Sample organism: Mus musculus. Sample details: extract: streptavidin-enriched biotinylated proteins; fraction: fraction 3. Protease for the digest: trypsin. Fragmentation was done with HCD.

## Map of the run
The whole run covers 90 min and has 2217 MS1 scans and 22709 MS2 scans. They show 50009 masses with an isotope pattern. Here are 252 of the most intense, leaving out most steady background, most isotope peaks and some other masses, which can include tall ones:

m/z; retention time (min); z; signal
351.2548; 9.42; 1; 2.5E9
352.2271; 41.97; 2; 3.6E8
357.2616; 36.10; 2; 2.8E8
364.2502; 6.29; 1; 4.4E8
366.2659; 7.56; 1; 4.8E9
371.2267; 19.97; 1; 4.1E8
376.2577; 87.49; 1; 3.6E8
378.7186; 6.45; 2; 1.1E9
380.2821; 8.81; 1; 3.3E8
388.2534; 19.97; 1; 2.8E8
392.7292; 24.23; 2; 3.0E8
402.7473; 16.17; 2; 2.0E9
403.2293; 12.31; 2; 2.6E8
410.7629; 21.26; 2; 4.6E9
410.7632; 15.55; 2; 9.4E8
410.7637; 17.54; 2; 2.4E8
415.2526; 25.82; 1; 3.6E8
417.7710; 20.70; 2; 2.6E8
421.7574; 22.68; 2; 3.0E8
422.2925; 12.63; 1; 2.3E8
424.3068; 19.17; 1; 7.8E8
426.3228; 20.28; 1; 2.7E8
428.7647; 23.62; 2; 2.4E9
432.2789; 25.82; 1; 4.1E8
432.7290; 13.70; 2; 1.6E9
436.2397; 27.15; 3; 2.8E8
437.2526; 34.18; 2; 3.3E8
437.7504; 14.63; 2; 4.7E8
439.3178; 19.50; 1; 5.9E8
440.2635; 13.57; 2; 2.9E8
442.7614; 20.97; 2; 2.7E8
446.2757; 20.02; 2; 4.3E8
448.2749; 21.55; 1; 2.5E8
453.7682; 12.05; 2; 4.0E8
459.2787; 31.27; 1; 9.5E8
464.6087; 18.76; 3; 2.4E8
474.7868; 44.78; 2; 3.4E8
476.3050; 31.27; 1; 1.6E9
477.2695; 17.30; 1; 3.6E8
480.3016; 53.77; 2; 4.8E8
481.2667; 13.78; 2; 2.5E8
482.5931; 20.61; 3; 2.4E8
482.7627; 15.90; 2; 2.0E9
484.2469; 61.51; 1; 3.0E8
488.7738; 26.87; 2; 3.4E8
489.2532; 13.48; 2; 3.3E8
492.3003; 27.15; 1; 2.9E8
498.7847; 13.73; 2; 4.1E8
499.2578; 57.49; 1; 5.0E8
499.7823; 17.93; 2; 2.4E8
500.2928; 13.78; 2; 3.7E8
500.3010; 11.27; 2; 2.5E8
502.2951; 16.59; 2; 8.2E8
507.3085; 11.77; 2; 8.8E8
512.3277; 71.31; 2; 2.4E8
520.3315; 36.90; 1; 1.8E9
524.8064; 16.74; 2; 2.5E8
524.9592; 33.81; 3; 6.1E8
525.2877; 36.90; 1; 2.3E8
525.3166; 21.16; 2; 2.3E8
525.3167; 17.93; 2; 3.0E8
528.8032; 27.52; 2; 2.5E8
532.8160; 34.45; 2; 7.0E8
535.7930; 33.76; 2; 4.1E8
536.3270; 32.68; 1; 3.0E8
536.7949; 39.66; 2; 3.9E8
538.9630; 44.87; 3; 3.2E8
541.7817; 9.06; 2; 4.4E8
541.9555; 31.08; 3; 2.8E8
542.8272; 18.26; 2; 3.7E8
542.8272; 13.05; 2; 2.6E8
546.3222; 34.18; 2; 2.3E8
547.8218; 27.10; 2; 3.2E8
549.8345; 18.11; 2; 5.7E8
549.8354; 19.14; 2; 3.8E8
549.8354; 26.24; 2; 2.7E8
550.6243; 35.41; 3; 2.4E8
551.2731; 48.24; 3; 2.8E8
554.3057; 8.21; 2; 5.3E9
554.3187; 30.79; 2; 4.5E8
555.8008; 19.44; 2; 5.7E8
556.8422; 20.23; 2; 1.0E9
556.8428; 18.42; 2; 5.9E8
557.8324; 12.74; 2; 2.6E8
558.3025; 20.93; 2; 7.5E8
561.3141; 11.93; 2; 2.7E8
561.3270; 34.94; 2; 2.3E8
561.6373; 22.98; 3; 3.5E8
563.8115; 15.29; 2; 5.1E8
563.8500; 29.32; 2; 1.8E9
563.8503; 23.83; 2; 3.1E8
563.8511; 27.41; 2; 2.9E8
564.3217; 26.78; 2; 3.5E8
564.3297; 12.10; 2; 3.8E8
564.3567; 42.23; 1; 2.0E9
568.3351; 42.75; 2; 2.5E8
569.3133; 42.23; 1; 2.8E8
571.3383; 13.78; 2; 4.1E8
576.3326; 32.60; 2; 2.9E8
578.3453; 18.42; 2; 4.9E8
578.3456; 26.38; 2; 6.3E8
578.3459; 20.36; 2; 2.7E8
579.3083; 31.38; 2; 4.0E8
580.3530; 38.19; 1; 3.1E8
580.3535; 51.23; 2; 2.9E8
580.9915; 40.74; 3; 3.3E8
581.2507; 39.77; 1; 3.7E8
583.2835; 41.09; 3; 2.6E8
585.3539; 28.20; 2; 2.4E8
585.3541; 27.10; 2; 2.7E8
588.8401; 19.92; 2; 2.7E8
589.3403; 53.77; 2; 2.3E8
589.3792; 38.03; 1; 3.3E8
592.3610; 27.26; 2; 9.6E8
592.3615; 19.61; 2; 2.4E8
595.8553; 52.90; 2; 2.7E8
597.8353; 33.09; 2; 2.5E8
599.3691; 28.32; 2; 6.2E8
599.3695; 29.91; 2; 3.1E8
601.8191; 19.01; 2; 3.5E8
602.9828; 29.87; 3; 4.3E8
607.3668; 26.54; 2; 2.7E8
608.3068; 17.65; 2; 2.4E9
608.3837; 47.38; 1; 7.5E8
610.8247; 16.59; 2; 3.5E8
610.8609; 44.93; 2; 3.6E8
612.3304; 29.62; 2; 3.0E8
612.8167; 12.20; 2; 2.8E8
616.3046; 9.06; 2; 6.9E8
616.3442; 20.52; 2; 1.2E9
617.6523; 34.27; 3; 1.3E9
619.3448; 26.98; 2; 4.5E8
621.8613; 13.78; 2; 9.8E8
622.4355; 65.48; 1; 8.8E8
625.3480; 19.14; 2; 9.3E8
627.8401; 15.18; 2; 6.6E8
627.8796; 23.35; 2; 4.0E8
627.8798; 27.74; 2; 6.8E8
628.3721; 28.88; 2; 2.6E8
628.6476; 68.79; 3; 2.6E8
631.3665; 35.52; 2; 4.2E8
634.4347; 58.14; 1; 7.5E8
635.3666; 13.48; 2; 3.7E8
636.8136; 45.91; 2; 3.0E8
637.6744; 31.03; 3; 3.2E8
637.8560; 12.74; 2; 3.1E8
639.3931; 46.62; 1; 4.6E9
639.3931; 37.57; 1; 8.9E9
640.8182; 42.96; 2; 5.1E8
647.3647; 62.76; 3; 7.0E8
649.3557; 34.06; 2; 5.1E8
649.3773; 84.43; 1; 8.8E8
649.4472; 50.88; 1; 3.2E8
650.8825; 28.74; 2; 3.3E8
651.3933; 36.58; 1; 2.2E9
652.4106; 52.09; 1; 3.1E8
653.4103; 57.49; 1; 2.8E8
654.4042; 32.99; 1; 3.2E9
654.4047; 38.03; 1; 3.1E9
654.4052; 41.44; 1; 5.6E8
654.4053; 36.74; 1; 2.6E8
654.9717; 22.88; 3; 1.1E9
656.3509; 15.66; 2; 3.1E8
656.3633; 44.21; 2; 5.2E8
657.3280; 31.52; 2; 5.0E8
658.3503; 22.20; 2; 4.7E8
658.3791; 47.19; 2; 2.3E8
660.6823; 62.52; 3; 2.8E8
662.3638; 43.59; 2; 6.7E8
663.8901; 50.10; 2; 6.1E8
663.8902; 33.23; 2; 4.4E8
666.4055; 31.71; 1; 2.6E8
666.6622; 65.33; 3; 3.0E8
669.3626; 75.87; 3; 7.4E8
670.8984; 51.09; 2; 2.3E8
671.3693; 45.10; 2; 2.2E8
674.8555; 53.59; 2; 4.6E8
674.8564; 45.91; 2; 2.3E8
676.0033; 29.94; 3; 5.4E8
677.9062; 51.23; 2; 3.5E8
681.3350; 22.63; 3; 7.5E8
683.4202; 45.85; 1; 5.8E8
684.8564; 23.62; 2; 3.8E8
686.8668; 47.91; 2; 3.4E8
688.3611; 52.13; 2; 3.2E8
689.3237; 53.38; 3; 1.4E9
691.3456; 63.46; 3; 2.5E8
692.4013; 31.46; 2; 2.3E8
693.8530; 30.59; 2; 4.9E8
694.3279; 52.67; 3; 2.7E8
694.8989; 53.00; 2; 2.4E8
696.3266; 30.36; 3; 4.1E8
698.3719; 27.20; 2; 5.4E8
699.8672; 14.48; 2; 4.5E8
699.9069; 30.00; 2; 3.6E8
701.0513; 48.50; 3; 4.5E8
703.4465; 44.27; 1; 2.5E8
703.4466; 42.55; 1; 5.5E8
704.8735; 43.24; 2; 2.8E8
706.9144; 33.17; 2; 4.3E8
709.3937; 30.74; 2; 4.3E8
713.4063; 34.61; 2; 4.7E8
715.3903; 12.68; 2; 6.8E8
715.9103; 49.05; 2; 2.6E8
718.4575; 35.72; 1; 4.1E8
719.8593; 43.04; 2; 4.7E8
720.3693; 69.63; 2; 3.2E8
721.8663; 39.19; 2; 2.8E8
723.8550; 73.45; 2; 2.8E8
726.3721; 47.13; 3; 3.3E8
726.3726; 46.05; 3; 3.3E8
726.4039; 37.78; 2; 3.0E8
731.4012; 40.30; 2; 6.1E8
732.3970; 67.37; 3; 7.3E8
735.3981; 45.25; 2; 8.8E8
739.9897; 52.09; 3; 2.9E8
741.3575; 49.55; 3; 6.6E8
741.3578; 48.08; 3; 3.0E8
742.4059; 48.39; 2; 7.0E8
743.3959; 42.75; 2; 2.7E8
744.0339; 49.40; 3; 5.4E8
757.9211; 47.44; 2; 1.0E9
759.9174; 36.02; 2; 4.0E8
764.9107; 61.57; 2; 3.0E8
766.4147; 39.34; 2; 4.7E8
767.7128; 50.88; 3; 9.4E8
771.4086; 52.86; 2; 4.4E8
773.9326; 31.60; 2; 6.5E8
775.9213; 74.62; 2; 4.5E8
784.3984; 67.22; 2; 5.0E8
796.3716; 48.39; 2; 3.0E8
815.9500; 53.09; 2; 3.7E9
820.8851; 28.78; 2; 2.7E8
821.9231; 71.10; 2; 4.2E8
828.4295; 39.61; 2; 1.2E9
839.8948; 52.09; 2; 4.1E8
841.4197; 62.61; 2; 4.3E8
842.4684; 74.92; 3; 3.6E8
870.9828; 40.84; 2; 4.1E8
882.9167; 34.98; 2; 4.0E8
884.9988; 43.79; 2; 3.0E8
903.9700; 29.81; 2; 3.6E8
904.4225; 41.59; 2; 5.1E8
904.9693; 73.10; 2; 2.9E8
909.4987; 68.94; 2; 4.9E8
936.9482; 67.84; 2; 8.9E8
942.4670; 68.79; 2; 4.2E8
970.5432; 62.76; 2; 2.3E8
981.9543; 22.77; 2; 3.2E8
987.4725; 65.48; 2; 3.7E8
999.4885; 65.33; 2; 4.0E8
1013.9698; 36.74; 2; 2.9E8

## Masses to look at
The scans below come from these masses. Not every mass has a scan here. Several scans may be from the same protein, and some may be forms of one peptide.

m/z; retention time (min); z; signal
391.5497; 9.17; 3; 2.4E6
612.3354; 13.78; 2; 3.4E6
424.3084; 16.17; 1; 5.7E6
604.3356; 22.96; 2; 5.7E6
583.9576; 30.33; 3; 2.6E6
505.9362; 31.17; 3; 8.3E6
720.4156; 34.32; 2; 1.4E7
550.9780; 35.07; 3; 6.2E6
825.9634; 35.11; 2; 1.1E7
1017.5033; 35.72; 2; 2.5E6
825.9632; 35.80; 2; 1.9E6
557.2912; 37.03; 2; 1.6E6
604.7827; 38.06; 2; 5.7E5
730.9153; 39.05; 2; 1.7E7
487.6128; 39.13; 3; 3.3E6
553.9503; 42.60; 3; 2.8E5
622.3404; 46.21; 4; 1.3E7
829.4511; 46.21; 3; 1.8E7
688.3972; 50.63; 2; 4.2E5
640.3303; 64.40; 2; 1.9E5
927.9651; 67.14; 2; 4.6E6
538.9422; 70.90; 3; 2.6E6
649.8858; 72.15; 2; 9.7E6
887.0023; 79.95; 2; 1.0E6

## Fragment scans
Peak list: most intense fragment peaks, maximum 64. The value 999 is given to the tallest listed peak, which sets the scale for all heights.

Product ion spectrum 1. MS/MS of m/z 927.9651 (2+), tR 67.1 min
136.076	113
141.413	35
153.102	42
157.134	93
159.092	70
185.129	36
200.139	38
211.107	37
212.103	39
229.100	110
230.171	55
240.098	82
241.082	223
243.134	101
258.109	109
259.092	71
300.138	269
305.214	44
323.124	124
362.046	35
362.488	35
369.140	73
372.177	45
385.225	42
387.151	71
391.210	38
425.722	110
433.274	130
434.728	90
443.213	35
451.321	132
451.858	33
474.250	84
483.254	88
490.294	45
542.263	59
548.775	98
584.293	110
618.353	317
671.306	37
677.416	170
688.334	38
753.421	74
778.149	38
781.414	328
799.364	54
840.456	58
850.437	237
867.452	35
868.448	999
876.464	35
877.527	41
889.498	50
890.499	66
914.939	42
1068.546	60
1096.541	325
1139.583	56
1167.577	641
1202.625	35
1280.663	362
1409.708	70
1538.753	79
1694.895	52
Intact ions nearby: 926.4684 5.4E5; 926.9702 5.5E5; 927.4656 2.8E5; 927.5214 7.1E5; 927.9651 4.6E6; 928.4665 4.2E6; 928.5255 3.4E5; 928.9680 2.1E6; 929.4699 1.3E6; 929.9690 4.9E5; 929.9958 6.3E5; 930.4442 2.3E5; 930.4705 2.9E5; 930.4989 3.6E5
ID: [TMTpro]-QGQYSPMAIEEQVA [99%]
Protein: ATP synthase F(1) complex subunit alpha, mitochondrial (Atp5f1a, Q03265)
Peak annotations: b1 (433.274), b2 (490.294), b3 (618.353), b4 (781.414), b5 (868.448), b7 (1096.541), b8 (1167.577), b9 (1280.663), b10 (1409.708), b11 (1538.753), b5-H2O (850.437), a4 (753.421), a5 (840.456), a7 (1068.546), a8 (1139.583), internal AI-CO (157.134), internal AI (185.129), internal PM (229.100), internal EQ-H2O (240.098), internal EE-H2O (241.082), internal IE (243.134), internal EQ (258.109), internal EE (259.092), internal PMA (300.138), internal EEQ-H2O (369.140), internal IEE (372.177), internal EEQ (387.151), internal AIEE (443.213), internal PMAIE (542.263), internal PMAIEE (671.306), imm Y (136.076), cleaved tag (305.214)

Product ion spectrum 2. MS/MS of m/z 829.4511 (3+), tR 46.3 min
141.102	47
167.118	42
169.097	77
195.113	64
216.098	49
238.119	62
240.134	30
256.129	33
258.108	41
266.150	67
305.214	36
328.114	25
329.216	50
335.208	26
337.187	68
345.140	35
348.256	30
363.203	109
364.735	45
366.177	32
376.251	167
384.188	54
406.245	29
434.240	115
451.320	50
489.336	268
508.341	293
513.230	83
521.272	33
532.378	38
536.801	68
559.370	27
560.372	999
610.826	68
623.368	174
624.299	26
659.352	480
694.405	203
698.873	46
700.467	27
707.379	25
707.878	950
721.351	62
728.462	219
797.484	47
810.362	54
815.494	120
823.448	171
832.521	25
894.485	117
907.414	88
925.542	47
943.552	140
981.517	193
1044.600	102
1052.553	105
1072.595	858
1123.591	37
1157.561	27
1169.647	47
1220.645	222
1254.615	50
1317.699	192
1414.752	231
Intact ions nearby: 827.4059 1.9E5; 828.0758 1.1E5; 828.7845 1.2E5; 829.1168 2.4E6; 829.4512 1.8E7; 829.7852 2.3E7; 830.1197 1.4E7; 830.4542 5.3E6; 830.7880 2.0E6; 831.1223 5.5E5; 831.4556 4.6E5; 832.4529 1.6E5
ID: [TMTpro]-ALAPASQEPPPAASAEADGK[TMTpro] [99%]
Protein: Dynamin-1-like protein (Dnm1l, Q8K1M6)
Peak annotations: y1 (451.320), y2 (508.341), y3 (623.368), y4 (694.405), y5 (823.448), y6 (894.485), y7 (981.517), y8 (1052.553), y9 (1123.591), y10 (1220.645), y10++ (610.826), y11 (1317.699), y11++ (659.352), y12 (1414.752), y12++ (707.878), b1 (376.251), b2 (489.336), b3 (560.372), b5 (728.462), b6 (815.494), b7 (943.552), b8 (1072.595), b9 (1169.647), y12-H2O++ (698.873), b6-H2O (797.484), b7-H2O (925.542), a1 (348.256), a3 (532.378), a5 (700.467), a8 (1044.600), internal AP-CO (141.102), internal PP-CO (167.118), internal AP (169.097), internal PP (195.113), internal SQ (216.098), internal PAS-H2O (238.119), internal APA (240.134), internal PAS (256.129), internal QE (258.108), internal PPA (266.150), internal PPAA (337.187), internal SQE (345.140), internal PPPA (363.203), internal PASQ (384.188), internal PPPAA (434.240), internal PASQE (513.230), internal PPPAAS (521.272), cleaved tag (305.214)

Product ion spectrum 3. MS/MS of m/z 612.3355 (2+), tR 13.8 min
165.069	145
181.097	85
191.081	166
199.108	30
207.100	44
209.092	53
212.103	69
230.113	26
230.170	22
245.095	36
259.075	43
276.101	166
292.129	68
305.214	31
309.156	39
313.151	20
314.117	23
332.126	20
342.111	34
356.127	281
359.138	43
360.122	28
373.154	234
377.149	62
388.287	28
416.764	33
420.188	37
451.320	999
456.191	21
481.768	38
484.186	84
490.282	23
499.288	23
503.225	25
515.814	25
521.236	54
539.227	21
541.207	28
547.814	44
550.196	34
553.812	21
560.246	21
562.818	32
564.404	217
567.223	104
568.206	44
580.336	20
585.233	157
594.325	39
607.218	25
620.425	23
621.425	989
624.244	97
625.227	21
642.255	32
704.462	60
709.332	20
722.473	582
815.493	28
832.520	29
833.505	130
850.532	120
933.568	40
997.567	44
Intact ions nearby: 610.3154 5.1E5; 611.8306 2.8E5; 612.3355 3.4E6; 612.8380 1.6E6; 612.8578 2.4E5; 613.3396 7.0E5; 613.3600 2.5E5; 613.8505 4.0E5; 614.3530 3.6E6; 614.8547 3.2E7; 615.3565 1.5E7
ID: EPM[Oxidation]QTGIK[TMTpro] [95%]; else EPM[Oxidation]QTGLK[TMTpro] [5%]
The sequence fits with Ile and with Leu.
Protein: ATP synthase F(1) complex subunit alpha, mitochondrial (Atp5f1a, Q03265)
Peak annotations under the best match: y1 (451.320), y2 (564.404), y3 (621.425), y4 (722.473), y5 (850.532), y6 (997.567), y6++ (499.288), y7++ (547.814), y4-H2O (704.462), y5-H2O (832.520), y5-NH3 (833.505), y5-H2O++ (416.764), y6-CH4SO (933.568), y6-H2O++ (490.282), y7-CH4SO++ (515.814), b2-H2O (209.092), b3-H2O (356.127), b4-H2O (484.186), b5-H2O (585.233), b6-H2O (642.255), a2 (199.108), prec-CH4SO++ (580.336), internal QT-H2O (212.103), internal QT (230.113), internal PM[Oxidation] (245.095), internal M[Oxidation]Q (276.101), internal M[Oxidation]QT-H2O (359.138), internal PM[Oxidation]Q (373.154), internal M[Oxidation]QT (377.149), cleaved tag (305.214)

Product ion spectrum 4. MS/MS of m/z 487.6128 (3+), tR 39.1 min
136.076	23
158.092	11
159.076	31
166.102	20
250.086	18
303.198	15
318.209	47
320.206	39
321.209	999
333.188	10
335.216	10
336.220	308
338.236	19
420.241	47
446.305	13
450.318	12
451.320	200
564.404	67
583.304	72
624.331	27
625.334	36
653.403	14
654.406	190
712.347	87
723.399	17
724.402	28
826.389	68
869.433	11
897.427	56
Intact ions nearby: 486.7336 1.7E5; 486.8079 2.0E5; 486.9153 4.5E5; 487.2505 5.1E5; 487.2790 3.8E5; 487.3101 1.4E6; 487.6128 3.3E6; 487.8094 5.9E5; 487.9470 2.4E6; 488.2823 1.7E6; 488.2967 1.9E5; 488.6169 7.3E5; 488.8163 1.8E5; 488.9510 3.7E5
ID: [TMTpro]-DYENAIK[TMTpro] [99%]
Protein: Serine/threonine-protein phosphatase 5 (Ppp5c, Q60676)
Peak annotations: y1 (451.320), y2 (564.404), b1 (420.241), b2 (583.304), b3 (712.347), b4 (826.389), b5 (897.427), a5 (869.433), imm Y (136.076)

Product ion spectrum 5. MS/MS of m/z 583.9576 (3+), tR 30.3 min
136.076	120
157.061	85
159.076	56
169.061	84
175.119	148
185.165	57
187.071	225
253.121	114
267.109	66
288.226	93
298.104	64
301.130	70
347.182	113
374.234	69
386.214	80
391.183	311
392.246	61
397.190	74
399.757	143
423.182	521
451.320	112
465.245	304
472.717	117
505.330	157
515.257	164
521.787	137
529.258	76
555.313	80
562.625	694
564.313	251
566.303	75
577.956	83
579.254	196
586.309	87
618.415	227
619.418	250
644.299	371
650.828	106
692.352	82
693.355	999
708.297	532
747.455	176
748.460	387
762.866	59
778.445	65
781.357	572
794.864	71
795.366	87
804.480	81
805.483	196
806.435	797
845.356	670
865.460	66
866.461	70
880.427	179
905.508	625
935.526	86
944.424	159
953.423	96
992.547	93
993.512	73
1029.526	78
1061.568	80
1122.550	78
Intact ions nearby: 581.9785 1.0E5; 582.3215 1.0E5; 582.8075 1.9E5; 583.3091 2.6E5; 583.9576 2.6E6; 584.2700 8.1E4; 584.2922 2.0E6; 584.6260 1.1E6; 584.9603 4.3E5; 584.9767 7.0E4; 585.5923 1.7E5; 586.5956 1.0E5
ID: [TMTpro]-C[Carbamidomethyl]VELVHEEM[Oxidation]QR [99%]
Protein: Dynamin-1-like protein (Dnm1l, Q8K1M6)
Peak annotations: y1 (175.119), y4 (579.254), y5 (708.297), y6 (845.356), y6++ (423.182), y7 (944.424), y7++ (472.717), y8++ (529.258), b1 (465.245), b2 (564.313), b3 (693.355), b4 (806.435), b5 (905.508), b6++ (521.787), b7++ (586.309), b8++ (650.828), y3-CH4SO (386.214), y4-CH4SO (515.257), y5-CH4SO (644.299), y6-CH4SO (781.357), y6-CH4SO++ (391.183), y7-CH4SO (880.427), y8-CH4SO (993.512), y9-CH4SO (1122.550), a4 (778.445), prec-CH4SO+++ (562.625), prec-H2O+++ (577.956), internal HE (267.109)

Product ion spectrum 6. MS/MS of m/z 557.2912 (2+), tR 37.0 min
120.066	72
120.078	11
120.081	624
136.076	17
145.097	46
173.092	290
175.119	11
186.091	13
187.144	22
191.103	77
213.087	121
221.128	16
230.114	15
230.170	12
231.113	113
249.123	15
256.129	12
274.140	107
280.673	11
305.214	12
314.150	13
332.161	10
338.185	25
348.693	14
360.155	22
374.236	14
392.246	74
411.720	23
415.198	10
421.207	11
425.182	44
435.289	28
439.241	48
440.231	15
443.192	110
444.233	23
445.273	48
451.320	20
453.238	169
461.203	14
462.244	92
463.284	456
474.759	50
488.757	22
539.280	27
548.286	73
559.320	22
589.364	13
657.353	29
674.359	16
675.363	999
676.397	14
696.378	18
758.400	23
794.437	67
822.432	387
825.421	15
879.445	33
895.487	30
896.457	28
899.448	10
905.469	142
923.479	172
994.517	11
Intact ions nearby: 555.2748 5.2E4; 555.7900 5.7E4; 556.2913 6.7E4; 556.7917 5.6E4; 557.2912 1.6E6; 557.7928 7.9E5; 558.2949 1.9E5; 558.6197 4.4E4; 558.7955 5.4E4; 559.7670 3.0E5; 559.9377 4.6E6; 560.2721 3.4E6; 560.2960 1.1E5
ID: [TMTpro]-SAPDFTAT [99%]
Protein: Peroxiredoxin-2 (Prdx2, Q61171)
Peak annotations: y1 (120.066), y2 (191.103), b1 (392.246), b2 (463.284), b4 (675.363), b5 (822.432), b6 (923.479), b7 (994.517), y2-H2O (173.092), y3-H2O (274.140), y4-H2O (421.207), b2-H2O (445.273), b4-H2O (657.353), b6-H2O (905.469), a2 (435.289), a5 (794.437), a6 (895.487), prec-H2O++ (548.286), internal PD (213.087), internal FT-CO (221.128), internal FT-H2O (231.113), internal FT (249.123), internal PDF (360.155), internal PDFT (461.203), imm F (120.081), cleaved tag (305.214)

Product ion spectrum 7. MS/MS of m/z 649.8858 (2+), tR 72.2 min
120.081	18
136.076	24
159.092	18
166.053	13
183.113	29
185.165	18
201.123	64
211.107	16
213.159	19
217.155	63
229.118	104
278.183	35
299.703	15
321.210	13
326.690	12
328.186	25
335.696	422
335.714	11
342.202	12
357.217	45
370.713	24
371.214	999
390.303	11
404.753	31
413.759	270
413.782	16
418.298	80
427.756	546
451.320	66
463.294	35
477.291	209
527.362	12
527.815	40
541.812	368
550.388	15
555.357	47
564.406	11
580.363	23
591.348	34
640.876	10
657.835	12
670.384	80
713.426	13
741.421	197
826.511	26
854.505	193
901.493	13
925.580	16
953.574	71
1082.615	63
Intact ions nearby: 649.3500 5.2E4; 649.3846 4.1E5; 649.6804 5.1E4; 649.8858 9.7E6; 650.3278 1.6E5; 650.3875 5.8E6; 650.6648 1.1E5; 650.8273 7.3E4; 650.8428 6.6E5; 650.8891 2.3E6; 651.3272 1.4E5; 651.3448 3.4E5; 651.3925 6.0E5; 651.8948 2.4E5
ID: [TMTpro]-LHDAIVEVV [99%]
Protein: Dynamin-1-like protein (Dnm1l, Q8K1M6)
Peak annotations: y2 (217.155), b1 (418.298), b2 (555.357), b3 (670.384), b4 (741.421), b4++ (371.214), b5 (854.505), b5++ (427.756), b6 (953.574), b6++ (477.291), b7 (1082.615), b7++ (541.812), b8++ (591.348), y3-H2O (328.186), a1 (390.303), a2 (527.362), a4 (713.426), a5 (826.511), a6 (925.580), prec-H2O++ (640.876), internal IV-CO (185.165), internal VE-CO (201.123), internal VE-H2O (211.107), internal IV (213.159), internal VE (229.118), internal IVE (342.202)

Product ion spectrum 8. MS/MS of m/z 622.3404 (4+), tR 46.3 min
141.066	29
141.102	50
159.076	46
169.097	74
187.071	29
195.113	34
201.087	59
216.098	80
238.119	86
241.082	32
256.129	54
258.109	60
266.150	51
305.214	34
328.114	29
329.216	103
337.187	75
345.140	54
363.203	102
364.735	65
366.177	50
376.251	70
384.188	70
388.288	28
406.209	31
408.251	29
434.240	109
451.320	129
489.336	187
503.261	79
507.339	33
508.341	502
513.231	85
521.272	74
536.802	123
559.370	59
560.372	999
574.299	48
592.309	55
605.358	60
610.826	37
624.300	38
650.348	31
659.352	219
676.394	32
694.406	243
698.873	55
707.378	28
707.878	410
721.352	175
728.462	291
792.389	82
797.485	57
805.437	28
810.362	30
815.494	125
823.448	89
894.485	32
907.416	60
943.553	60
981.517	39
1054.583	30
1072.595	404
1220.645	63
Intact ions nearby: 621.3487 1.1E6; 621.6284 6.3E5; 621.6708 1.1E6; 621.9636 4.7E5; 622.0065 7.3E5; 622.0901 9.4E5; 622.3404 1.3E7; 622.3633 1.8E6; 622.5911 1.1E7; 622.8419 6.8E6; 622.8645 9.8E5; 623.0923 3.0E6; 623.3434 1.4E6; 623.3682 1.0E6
Same neutral mass as scan 2, at another charge and at about the same time. The peaks in common include that scan's y4, y5, y6, y7, y10, y10++, y11++ and y12++.
ID: [TMTpro]-ALAPASQEPPPAASAEADGK[TMTpro] [99%]
Protein: Dynamin-1-like protein (Dnm1l, Q8K1M6)
Peak annotations: y1 (451.320), y2 (508.341), y4 (694.406), y5 (823.448), y6 (894.485), y7 (981.517), y10 (1220.645), y10++ (610.826), y11++ (659.352), y12++ (707.878), b1 (376.251), b2 (489.336), b3 (560.372), b5 (728.462), b6 (815.494), b7 (943.553), b8 (1072.595), y3-H2O (605.358), y4-H2O (676.394), y5-H2O (805.437), y11-H2O++ (650.348), y12-H2O++ (698.873), b6-H2O (797.485), b8-H2O (1054.583), internal AS-H2O (141.066), internal AP-CO (141.102), internal AS (159.076), internal AP (169.097), internal AD (187.071), internal PP (195.113), internal AE (201.087), internal SQ (216.098), internal PAS-H2O (238.119), internal PAS (256.129), internal QE (258.109), internal PPA (266.150), internal PPAA (337.187), internal SQE (345.140), internal PPPA (363.203), internal PASQ (384.188), internal PPPAA (434.240), internal PASQE (513.231), internal PPPAAS (521.272), cleaved tag (305.214)

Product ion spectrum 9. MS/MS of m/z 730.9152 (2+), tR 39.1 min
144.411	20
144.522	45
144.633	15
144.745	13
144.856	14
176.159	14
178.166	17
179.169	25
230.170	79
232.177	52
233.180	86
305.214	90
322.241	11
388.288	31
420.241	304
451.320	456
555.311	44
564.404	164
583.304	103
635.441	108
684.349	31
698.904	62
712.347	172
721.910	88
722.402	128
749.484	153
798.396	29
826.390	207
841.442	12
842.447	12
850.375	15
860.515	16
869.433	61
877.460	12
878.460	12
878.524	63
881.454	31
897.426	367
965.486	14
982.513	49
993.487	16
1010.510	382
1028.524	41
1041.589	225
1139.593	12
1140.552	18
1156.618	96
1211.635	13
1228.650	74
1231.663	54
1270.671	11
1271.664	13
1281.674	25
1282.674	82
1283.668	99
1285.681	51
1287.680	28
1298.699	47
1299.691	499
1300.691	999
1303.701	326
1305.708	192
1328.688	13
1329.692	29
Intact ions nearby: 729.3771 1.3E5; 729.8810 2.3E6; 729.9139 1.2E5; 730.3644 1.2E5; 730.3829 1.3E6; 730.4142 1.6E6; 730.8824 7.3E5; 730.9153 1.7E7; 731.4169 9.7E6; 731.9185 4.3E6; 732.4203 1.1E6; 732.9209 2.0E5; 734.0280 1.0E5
Same neutral mass as scan 4, at another charge and at about the same time. Recurring here: that scan's b1, b2, b3, b4, b5, y1 and y2.
ID: [TMTpro]-DYENAIK[TMTpro] [99%]
Protein: Serine/threonine-protein phosphatase 5 (Ppp5c, Q60676)
Peak annotations: y1 (451.320), y2 (564.404), y3 (635.441), y4 (749.484), y5 (878.524), y6 (1041.589), b1 (420.241), b2 (583.304), b3 (712.347), b4 (826.390), b5 (897.426), b6 (1010.510), y5-H2O (860.515), b6-NH3 (993.487), a2 (555.311), a3 (684.349), a4 (798.396), a5 (869.433), a6 (982.513), prec-H2O++ (721.910), prec-NH3++ (722.402), cleaved tag (305.214)

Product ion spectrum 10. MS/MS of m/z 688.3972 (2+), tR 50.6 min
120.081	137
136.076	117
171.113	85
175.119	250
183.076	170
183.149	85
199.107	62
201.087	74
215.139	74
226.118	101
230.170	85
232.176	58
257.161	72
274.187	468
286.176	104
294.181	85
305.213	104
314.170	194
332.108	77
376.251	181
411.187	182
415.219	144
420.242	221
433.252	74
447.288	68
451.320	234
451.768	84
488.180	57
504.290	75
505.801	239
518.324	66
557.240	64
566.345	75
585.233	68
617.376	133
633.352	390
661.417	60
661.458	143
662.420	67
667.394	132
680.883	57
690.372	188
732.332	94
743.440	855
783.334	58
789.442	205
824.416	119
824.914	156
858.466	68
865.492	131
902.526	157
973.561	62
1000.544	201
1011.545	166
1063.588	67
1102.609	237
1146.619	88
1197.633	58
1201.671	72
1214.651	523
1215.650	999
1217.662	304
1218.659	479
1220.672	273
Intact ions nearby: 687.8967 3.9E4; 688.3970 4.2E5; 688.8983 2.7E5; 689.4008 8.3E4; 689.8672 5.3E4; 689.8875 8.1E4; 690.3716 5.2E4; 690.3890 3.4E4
ID: [TMTpro]-AAADGVLAEVR [99%]
Protein: Programmed cell death protein 7 (Pdcd7, Q9WTY1)
Peak annotations: y1 (175.119), y2 (274.187), y5++ (294.181), y7 (743.440), y8 (858.466), y10 (1000.544), b1 (376.251), b2 (447.288), b3 (518.324), b4 (633.352), b5 (690.372), b6 (789.442), b7 (902.526), b8 (973.561), b9 (1102.609), b10 (1201.671), y2-NH3 (257.161), internal LAE (314.170), cleaved tag (305.213)

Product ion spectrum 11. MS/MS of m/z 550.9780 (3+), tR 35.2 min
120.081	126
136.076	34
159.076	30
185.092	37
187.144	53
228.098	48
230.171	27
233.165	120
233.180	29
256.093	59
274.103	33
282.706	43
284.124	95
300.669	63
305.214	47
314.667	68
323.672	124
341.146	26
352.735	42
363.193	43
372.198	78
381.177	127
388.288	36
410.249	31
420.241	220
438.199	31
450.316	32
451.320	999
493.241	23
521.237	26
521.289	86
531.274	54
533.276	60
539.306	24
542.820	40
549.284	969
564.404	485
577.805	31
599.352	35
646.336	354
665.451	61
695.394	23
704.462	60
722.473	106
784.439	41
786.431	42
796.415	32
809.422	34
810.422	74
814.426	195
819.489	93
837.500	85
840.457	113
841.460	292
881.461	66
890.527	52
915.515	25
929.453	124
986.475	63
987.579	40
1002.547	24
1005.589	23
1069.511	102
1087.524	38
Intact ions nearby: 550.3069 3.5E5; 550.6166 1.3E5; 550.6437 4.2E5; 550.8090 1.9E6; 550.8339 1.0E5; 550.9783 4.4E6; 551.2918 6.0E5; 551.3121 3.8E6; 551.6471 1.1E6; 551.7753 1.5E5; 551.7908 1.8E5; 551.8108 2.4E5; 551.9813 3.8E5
ID: [TMTpro]-DEPPADGTLK[TMTpro] [99%]
Protein: Serine/threonine-protein phosphatase 5 (Ppp5c, Q60676)
Peak annotations: y1 (451.320), y2 (564.404), y2++ (282.706), y3 (665.451), y4 (722.473), y5 (837.500), y7 (1005.589), b1 (420.241), b2 (549.284), b3 (646.336), b5 (814.426), b6 (929.453), b7 (986.475), b8 (1087.524), y4-H2O (704.462), y4-H2O++ (352.735), y5-H2O (819.489), y5-H2O++ (410.249), y6-H2O (890.527), y7-H2O (987.579), y8-H2O++ (542.820), b2-H2O (531.274), b5-H2O (796.415), b8-H2O (1069.511), a2 (521.289), a5 (786.431), internal GT (159.076), internal DGT-H2O (256.093), internal DGT (274.103), internal PAD (284.124), internal PADG (341.146), internal PPAD (381.177), internal PPADG (438.199), cleaved tag (305.214)

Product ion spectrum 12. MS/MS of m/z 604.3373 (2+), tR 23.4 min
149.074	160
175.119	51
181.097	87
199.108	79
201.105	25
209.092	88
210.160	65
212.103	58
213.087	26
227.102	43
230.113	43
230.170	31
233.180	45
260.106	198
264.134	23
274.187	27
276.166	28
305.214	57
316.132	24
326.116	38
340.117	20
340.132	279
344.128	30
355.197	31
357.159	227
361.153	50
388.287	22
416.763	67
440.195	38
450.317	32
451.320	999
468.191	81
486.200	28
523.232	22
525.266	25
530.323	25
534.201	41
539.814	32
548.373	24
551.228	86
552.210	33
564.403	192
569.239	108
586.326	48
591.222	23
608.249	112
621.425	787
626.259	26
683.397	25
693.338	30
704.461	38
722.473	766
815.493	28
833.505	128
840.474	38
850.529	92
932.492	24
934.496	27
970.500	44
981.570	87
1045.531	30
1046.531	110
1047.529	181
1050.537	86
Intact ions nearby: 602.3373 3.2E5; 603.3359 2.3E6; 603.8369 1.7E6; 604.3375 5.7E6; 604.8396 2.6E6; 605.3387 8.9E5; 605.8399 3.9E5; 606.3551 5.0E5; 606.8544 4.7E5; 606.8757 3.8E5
Relative to scan 3, this peptide measures about 16.00 Da lighter. Shared peaks include scan 3's y1, y2, y3, y4 and y5. Moved by the same mass, divided by the ion's charge: scan 3's y6 to 981.570, y7++ to 539.814.
ID: EPMQTGIK[TMTpro] [95%]; else EPMQTGLK[TMTpro] [5%]
The sequence fits with Ile and with Leu.
Protein: ATP synthase F(1) complex subunit alpha, mitochondrial (Atp5f1a, Q03265)
Peak annotations under the best match: y1 (451.320), y2 (564.403), y3 (621.425), y4 (722.473), y5 (850.529), y6 (981.570), y7++ (539.814), b2 (227.102), b4 (486.200), y4-H2O (704.461), y5-NH3 (833.505), y5-H2O++ (416.763), b2-H2O (209.092), b3-H2O (340.132), b4-H2O (468.191), b5-H2O (569.239), b6-H2O (626.259), a2 (199.108), internal QT-H2O (212.103), internal QT (230.113), internal MQ (260.106), internal PMQ (357.159), internal MQT (361.153), cleaved tag (305.214)

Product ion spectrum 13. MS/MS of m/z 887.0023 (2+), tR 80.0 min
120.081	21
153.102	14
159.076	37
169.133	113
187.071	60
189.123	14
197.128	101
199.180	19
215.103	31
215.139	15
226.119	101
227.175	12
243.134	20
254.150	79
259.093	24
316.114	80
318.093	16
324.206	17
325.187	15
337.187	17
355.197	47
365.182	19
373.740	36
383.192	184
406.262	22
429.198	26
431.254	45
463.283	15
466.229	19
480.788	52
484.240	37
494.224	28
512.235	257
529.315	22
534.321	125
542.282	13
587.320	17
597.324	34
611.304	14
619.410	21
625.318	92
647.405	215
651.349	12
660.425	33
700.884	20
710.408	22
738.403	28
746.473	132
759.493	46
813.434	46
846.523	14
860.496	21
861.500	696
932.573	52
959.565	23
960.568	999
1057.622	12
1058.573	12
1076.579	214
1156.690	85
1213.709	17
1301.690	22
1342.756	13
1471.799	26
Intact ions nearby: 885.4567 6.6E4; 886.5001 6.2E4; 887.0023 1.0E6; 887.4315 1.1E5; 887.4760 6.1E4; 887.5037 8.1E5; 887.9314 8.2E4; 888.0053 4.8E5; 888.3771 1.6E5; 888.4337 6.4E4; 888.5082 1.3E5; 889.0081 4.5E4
ID: [TMTpro]-TGAIVDVPVGEELLG [99%]
Protein: ATP synthase F(1) complex subunit alpha, mitochondrial (Atp5f1a, Q03265)
Peak annotations: y2 (189.123), y4 (431.254), y8 (813.434), b1 (406.262), b2 (463.283), b3 (534.321), b4 (647.405), b5 (746.473), b6 (861.500), b7 (960.568), b8 (1057.622), b9 (1156.690), b10 (1213.709), b11 (1342.756), b12 (1471.799), y5-H2O (542.282), a4 (619.410), a7 (932.573), internal GE-CO (159.076), internal VP-CO (169.133), internal GE (187.071), internal VP (197.128), internal LL-CO (199.180), internal VD (215.103), internal EL-CO (215.139), internal LL (227.175), internal EL (243.134), internal PVG (254.150), internal EE (259.093), internal GEE (316.114), internal PVGE (383.192), internal GEEL (429.198), internal PVGEE (512.235), internal PVGEEL (625.318)

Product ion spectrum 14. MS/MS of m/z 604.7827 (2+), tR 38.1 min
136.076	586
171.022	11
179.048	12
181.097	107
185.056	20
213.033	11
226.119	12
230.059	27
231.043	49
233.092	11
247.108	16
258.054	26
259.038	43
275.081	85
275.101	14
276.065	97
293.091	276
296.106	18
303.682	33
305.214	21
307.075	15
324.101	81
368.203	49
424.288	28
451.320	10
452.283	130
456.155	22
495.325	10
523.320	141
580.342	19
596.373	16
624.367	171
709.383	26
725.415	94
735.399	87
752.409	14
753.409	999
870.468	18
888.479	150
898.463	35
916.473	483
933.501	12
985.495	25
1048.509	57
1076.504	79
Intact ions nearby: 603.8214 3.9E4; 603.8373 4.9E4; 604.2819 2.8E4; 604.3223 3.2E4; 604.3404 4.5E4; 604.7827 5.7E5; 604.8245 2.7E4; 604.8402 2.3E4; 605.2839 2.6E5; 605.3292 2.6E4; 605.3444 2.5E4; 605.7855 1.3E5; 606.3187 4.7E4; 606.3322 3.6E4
ID: [TMTpro]-FATEYC[Carbamidomethyl]N [99%]
Protein: Dynamin-1-like protein (Dnm1l, Q8K1M6)
Peak annotations: y2 (293.091), y3 (456.155), b1 (452.283), b2 (523.320), b3 (624.367), b4 (753.409), b5 (916.473), b6 (1076.504), y2-H2O (275.081), y2-NH3 (276.065), b4-H2O (735.399), b5-H2O (898.463), a1 (424.288), a2 (495.325), a3 (596.373), a4 (725.415), a5 (888.479), a6 (1048.509), internal YC[Carbamidomethyl]-CO (296.106), internal YC[Carbamidomethyl] (324.101), imm Y (136.076), cleaved tag (305.214)

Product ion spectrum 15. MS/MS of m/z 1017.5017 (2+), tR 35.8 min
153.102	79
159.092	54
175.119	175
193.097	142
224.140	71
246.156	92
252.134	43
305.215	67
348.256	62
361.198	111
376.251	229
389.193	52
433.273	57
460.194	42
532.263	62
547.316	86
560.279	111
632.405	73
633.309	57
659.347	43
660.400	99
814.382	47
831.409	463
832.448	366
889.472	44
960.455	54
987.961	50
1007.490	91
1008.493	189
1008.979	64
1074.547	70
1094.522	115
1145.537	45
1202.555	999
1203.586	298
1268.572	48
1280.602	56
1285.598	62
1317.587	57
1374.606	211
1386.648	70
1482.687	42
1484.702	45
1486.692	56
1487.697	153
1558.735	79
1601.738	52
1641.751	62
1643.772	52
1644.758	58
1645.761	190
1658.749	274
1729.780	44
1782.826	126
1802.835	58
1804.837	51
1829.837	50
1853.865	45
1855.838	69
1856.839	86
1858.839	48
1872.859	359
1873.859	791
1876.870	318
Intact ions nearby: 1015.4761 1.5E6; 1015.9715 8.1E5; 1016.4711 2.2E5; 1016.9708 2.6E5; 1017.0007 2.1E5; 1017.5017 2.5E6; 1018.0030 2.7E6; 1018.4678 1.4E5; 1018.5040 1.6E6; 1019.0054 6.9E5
ID: [TMTpro]-AGGGIGDGGQEPTTGNWR [99%]
Protein: Dynamin-1-like protein (Dnm1l, Q8K1M6)
Peak annotations: y1 (175.119), y2 (361.198), y4 (532.263), y5 (633.309), y7 (831.409), y8 (960.455), y10 (1145.537), y11 (1202.555), y12 (1317.587), y13 (1374.606), y14 (1487.697), y16 (1601.738), y17 (1658.749), b1 (376.251), b2 (433.273), b4 (547.316), b5 (660.400), b7 (832.448), b8 (889.472), b10 (1074.547), b11 (1203.586), y7-NH3 (814.382), a1 (348.256), a5 (632.405), prec-H2O++ (1008.493), prec-NH3++ (1008.979), imm W (159.092), cleaved tag (305.215)

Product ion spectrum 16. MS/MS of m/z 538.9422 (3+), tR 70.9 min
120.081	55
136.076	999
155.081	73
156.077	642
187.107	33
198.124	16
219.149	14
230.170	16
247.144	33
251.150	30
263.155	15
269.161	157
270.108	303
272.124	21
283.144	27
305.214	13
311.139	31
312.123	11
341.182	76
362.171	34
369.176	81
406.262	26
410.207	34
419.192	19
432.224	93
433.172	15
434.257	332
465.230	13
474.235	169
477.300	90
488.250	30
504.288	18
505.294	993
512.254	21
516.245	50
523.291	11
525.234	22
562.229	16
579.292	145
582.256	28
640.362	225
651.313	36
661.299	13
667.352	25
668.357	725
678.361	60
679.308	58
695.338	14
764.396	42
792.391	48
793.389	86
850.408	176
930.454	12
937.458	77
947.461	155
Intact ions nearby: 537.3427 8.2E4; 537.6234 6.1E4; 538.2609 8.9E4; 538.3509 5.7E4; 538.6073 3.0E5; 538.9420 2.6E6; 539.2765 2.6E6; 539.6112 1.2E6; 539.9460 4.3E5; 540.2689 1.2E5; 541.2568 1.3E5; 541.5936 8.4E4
ID: [TMTpro]-EAYPGDVFYLH [99%]
Protein: ATP synthase F(1) complex subunit alpha, mitochondrial (Atp5f1a, Q03265)
Peak annotations: y1 (156.077), y2 (269.161), y3 (432.224), y4 (579.292), y5 (678.361), y6 (793.389), y7 (850.408), y8 (947.461), y8++ (474.235), b1 (434.257), b2 (505.294), b3 (668.357), b6 (937.458), y2-H2O (251.150), y8-H2O++ (465.230), a1 (406.262), a2 (477.300), a3 (640.362), internal PG (155.081), internal VF-CO (219.149), internal VF (247.144), internal PGD (270.108), internal GDV (272.124), internal FY-CO (283.144), internal FY (311.139), internal DVF (362.171), internal PGDV (369.176), internal VFY (410.207), internal GDVF (419.192), internal YPGD (433.172), internal PGDVF (516.245), internal VFYL (523.291), internal DVFY (525.234), internal PGDVFY (679.308), imm F (120.081), imm Y (136.076), cleaved tag (305.214)

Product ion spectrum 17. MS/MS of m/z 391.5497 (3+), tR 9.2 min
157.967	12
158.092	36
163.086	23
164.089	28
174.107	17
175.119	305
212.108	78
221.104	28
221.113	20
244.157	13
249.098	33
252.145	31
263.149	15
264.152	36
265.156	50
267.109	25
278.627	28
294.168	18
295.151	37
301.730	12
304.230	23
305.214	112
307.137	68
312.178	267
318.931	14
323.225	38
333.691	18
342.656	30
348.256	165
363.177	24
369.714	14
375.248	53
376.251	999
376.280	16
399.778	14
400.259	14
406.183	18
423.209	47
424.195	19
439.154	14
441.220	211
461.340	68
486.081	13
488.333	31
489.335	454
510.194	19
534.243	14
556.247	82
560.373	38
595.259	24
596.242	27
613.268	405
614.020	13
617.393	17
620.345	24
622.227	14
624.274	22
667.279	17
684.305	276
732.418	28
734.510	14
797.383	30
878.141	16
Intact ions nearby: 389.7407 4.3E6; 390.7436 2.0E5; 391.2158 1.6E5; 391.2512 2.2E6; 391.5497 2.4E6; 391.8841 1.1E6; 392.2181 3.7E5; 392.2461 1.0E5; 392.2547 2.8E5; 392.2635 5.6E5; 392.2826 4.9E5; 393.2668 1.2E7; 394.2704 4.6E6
ID: [TMTpro]-AIAGDEHR [99%]
Protein: Serine/threonine-protein phosphatase 5 (Ppp5c, Q60676)
Peak annotations: y1 (175.119), y2 (312.178), y3 (441.220), y3++ (221.113), y4 (556.247), y4++ (278.627), y5 (613.268), y5++ (307.137), y6 (684.305), y6++ (342.656), y7 (797.383), b1 (376.251), b2 (489.335), b3 (560.373), b4 (617.393), b5 (732.418), y1-NH3 (158.092), y2-H2O (294.168), y2-NH3 (295.151), y3-H2O (423.209), y3-NH3 (424.195), y3-H2O++ (212.108), y5-H2O (595.259), y5-NH3 (596.242), y6-NH3 (667.279), a1 (348.256), a2 (461.340), internal EH-H2O (249.098), internal EH (267.109), internal GDEH (439.154), cleaved tag (305.214)

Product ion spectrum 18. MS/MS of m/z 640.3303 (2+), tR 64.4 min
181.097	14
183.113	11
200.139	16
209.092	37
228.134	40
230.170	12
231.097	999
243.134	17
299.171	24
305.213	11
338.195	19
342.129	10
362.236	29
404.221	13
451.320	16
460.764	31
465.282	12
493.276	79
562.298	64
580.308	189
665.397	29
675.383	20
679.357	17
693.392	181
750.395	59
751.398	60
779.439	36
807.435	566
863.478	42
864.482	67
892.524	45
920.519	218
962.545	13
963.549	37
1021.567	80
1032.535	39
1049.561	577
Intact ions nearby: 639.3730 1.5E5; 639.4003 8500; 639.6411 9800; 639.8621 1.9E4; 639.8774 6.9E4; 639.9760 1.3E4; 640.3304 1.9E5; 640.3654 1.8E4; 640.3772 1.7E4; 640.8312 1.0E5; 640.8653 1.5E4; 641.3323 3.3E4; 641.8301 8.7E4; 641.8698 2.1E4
ID: [TMTpro]-GMSLNLEPD [99%]
Protein: ATP synthase F(1) complex subunit alpha, mitochondrial (Atp5f1a, Q03265)
Peak annotations: y2 (231.097), b1 (362.236), b2 (493.276), b3 (580.308), b4 (693.392), b5 (807.435), b6 (920.519), b7 (1049.561), y3-H2O (342.129), b3-H2O (562.298), b4-H2O (675.383), b7-NH3 (1032.535), a2 (465.282), a4 (665.397), a5 (779.439), a6 (892.524), a7 (1021.567), internal LN-CO (200.139), internal LN (228.134), internal LE (243.134), cleaved tag (305.213)

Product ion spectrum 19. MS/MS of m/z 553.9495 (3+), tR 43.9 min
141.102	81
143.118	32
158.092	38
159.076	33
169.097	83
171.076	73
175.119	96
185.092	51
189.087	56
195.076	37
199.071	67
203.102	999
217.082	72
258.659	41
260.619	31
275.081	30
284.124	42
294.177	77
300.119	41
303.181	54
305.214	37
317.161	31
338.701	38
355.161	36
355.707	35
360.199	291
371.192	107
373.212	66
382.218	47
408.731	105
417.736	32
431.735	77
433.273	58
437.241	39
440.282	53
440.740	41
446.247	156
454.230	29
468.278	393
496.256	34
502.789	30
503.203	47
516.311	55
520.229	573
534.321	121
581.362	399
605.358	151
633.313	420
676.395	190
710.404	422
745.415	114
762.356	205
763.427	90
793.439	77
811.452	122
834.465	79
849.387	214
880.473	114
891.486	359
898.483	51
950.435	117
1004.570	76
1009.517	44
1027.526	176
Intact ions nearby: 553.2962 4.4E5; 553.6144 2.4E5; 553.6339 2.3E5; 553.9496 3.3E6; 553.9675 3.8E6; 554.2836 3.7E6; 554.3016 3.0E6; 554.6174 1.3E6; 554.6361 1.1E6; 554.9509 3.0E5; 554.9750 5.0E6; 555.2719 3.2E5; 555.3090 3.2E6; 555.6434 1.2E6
ID: [TMTpro]-YIETSELC[Carbamidomethyl]GGAR [99%]
Protein: Dynamin-1-like protein (Dnm1l, Q8K1M6)
Peak annotations: y1 (175.119), y3 (303.181), y4 (360.199), y5 (520.229), y5++ (260.619), y6 (633.313), y6++ (317.161), y7 (762.356), y8 (849.387), y9 (950.435), b1 (468.278), b2 (581.362), b3 (710.404), b4 (811.452), b5 (898.483), b6 (1027.526), y1-NH3 (158.092), y5-NH3 (503.203), b4-H2O (793.439), b5-H2O (880.473), b6-H2O (1009.517), a1 (440.282), internal TS-H2O (171.076), internal TS (189.087), internal SE-H2O (199.071), internal SE (217.082), internal C[Carbamidomethyl]GG (275.081), cleaved tag (305.214)

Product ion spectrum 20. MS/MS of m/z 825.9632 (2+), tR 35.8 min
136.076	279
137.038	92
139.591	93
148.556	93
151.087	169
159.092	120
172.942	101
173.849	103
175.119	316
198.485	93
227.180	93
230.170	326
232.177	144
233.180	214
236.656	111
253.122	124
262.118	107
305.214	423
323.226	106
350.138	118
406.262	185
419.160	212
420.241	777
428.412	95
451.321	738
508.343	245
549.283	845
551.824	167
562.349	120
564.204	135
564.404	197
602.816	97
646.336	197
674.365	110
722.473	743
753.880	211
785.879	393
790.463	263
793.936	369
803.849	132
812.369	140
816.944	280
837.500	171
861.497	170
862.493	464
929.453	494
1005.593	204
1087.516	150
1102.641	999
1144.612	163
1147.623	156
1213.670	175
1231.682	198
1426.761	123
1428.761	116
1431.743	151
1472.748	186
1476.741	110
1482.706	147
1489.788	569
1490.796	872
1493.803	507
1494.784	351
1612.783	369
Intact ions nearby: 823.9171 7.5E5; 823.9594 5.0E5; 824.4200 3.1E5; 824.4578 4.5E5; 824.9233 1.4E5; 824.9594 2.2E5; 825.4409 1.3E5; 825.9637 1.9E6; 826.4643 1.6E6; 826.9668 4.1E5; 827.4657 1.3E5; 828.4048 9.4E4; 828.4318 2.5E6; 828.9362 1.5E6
The same neutral mass as scan 11, at another charge. Shared peaks include that scan's b3, b6, b8, y1, y2, y4, y5 and y7.
ID: [TMTpro]-DEPPADGTLK[TMTpro] [99%]
Protein: Serine/threonine-protein phosphatase 5 (Ppp5c, Q60676)
Peak annotations: y1 (451.321), y2 (564.404), y4 (722.473), y5 (837.500), y7 (1005.593), y8 (1102.641), y8++ (551.824), y9 (1231.682), b1 (420.241), b2 (549.283), b3 (646.336), b6 (929.453), b8 (1087.516), y9-H2O (1213.670), cleaved tag (305.214)

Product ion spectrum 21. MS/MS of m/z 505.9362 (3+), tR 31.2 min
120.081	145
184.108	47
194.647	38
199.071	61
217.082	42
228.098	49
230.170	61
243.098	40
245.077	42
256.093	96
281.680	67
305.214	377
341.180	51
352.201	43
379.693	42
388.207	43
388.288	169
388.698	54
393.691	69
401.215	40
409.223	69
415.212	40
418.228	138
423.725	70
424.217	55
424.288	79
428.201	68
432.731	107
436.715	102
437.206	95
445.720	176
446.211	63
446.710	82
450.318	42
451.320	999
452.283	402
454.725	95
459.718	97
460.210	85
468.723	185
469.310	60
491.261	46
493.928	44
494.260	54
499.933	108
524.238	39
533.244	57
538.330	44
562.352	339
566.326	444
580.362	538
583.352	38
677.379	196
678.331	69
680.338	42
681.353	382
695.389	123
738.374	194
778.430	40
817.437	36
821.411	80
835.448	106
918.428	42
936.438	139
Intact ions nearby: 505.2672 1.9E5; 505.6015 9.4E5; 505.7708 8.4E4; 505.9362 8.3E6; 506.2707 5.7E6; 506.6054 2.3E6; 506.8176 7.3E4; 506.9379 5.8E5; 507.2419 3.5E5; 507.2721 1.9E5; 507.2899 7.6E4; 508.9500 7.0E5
ID: [TMTpro]-FNDGT[Dehydrated]DEK[TMTpro] [85%]; else [TMTpro]-FNDGTD[Dehydrated]EK[TMTpro] [5%]
The peaks do not settle the modification site.
Protein: ATP synthase F(1) complex subunit alpha, mitochondrial (Atp5f1a, Q03265)
Peak annotations under the best match: y1 (451.320), y2 (580.362), y3 (695.389), y4 (778.430), y5 (835.448), y5++ (418.228), b1 (452.283), b2 (566.326), b3 (681.353), b4 (738.374), b5 (821.411), b6 (936.438), y2-H2O (562.352), y2-H2O++ (281.680), y3-H2O (677.379), y5-H2O (817.437), y5-H2O++ (409.223), b6-H2O (918.428), a1 (424.288), a2 (538.330), prec-H2O+++ (499.933), internal T[Dehydrated]D (199.071), internal DE-CO (217.082), internal DE (245.077), internal DGT[Dehydrated] (256.093), imm F (120.081), cleaved tag (305.214)

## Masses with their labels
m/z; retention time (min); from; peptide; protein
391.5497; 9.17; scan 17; [TMTpro]-AIAGDEHR; Ppp5c
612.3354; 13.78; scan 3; EPM[Oxidation]QTGIK[TMTpro]; Atp5f1a
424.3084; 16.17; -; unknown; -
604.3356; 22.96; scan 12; EPMQTGIK[TMTpro]; Atp5f1a
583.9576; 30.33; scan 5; [TMTpro]-C[Carbamidomethyl]VELVHEEM[Oxidation]QR; Dnm1l
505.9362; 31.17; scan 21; [TMTpro]-FNDGT[Dehydrated]DEK[TMTpro] (site uncertain); Atp5f1a
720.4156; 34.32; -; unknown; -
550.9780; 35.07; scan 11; [TMTpro]-DEPPADGTLK[TMTpro]; Ppp5c
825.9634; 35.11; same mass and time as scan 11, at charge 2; [TMTpro]-DEPPADGTLK[TMTpro]; Ppp5c
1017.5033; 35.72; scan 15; [TMTpro]-AGGGIGDGGQEPTTGNWR; Dnm1l
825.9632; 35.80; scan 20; [TMTpro]-DEPPADGTLK[TMTpro]; Ppp5c
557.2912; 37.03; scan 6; [TMTpro]-SAPDFTAT; Prdx2
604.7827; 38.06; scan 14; [TMTpro]-FATEYC[Carbamidomethyl]N; Dnm1l
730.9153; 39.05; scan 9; [TMTpro]-DYENAIK[TMTpro]; Ppp5c
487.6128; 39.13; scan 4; [TMTpro]-DYENAIK[TMTpro]; Ppp5c
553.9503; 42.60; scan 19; [TMTpro]-YIETSELC[Carbamidomethyl]GGAR; Dnm1l
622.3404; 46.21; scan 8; [TMTpro]-ALAPASQEPPPAASAEADGK[TMTpro]; Dnm1l
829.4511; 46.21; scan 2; [TMTpro]-ALAPASQEPPPAASAEADGK[TMTpro]; Dnm1l
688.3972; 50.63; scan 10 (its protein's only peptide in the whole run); [TMTpro]-AAADGVLAEVR; Pdcd7 (rests on one peptide)
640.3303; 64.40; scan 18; [TMTpro]-GMSLNLEPD; Atp5f1a
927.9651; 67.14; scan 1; [TMTpro]-QGQYSPMAIEEQVA; Atp5f1a
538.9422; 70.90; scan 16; [TMTpro]-EAYPGDVFYLH; Atp5f1a
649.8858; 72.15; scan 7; [TMTpro]-LHDAIVEVV; Dnm1l
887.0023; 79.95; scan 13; [TMTpro]-TGAIVDVPVGEELLG; Atp5f1a

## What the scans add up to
- Scans 1, 3, 12, 13, 16, 18 and 21: 6 peptides of ATP synthase F(1) complex subunit alpha, mitochondrial (Atp5f1a, Q03265). These scans cover residues 104-112, 134-148, 187-194, 232-239, 335-345 and 473-486 of its 553 residues.
- Scans 2, 5, 7, 8, 14, 15 and 19: 6 peptides of Dynamin-1-like protein (Dnm1l, Q8K1M6). These scans cover residues 340-346, 354-365, 431-441, 460-468, 539-558 and 573-590 of its 736 residues.
- Scans 4, 9, 11, 17 and 20: 3 peptides of Serine/threonine-protein phosphatase 5 (Ppp5c, Q60676). These scans cover residues 17-26, 43-49 and 151-158 of its 499 residues.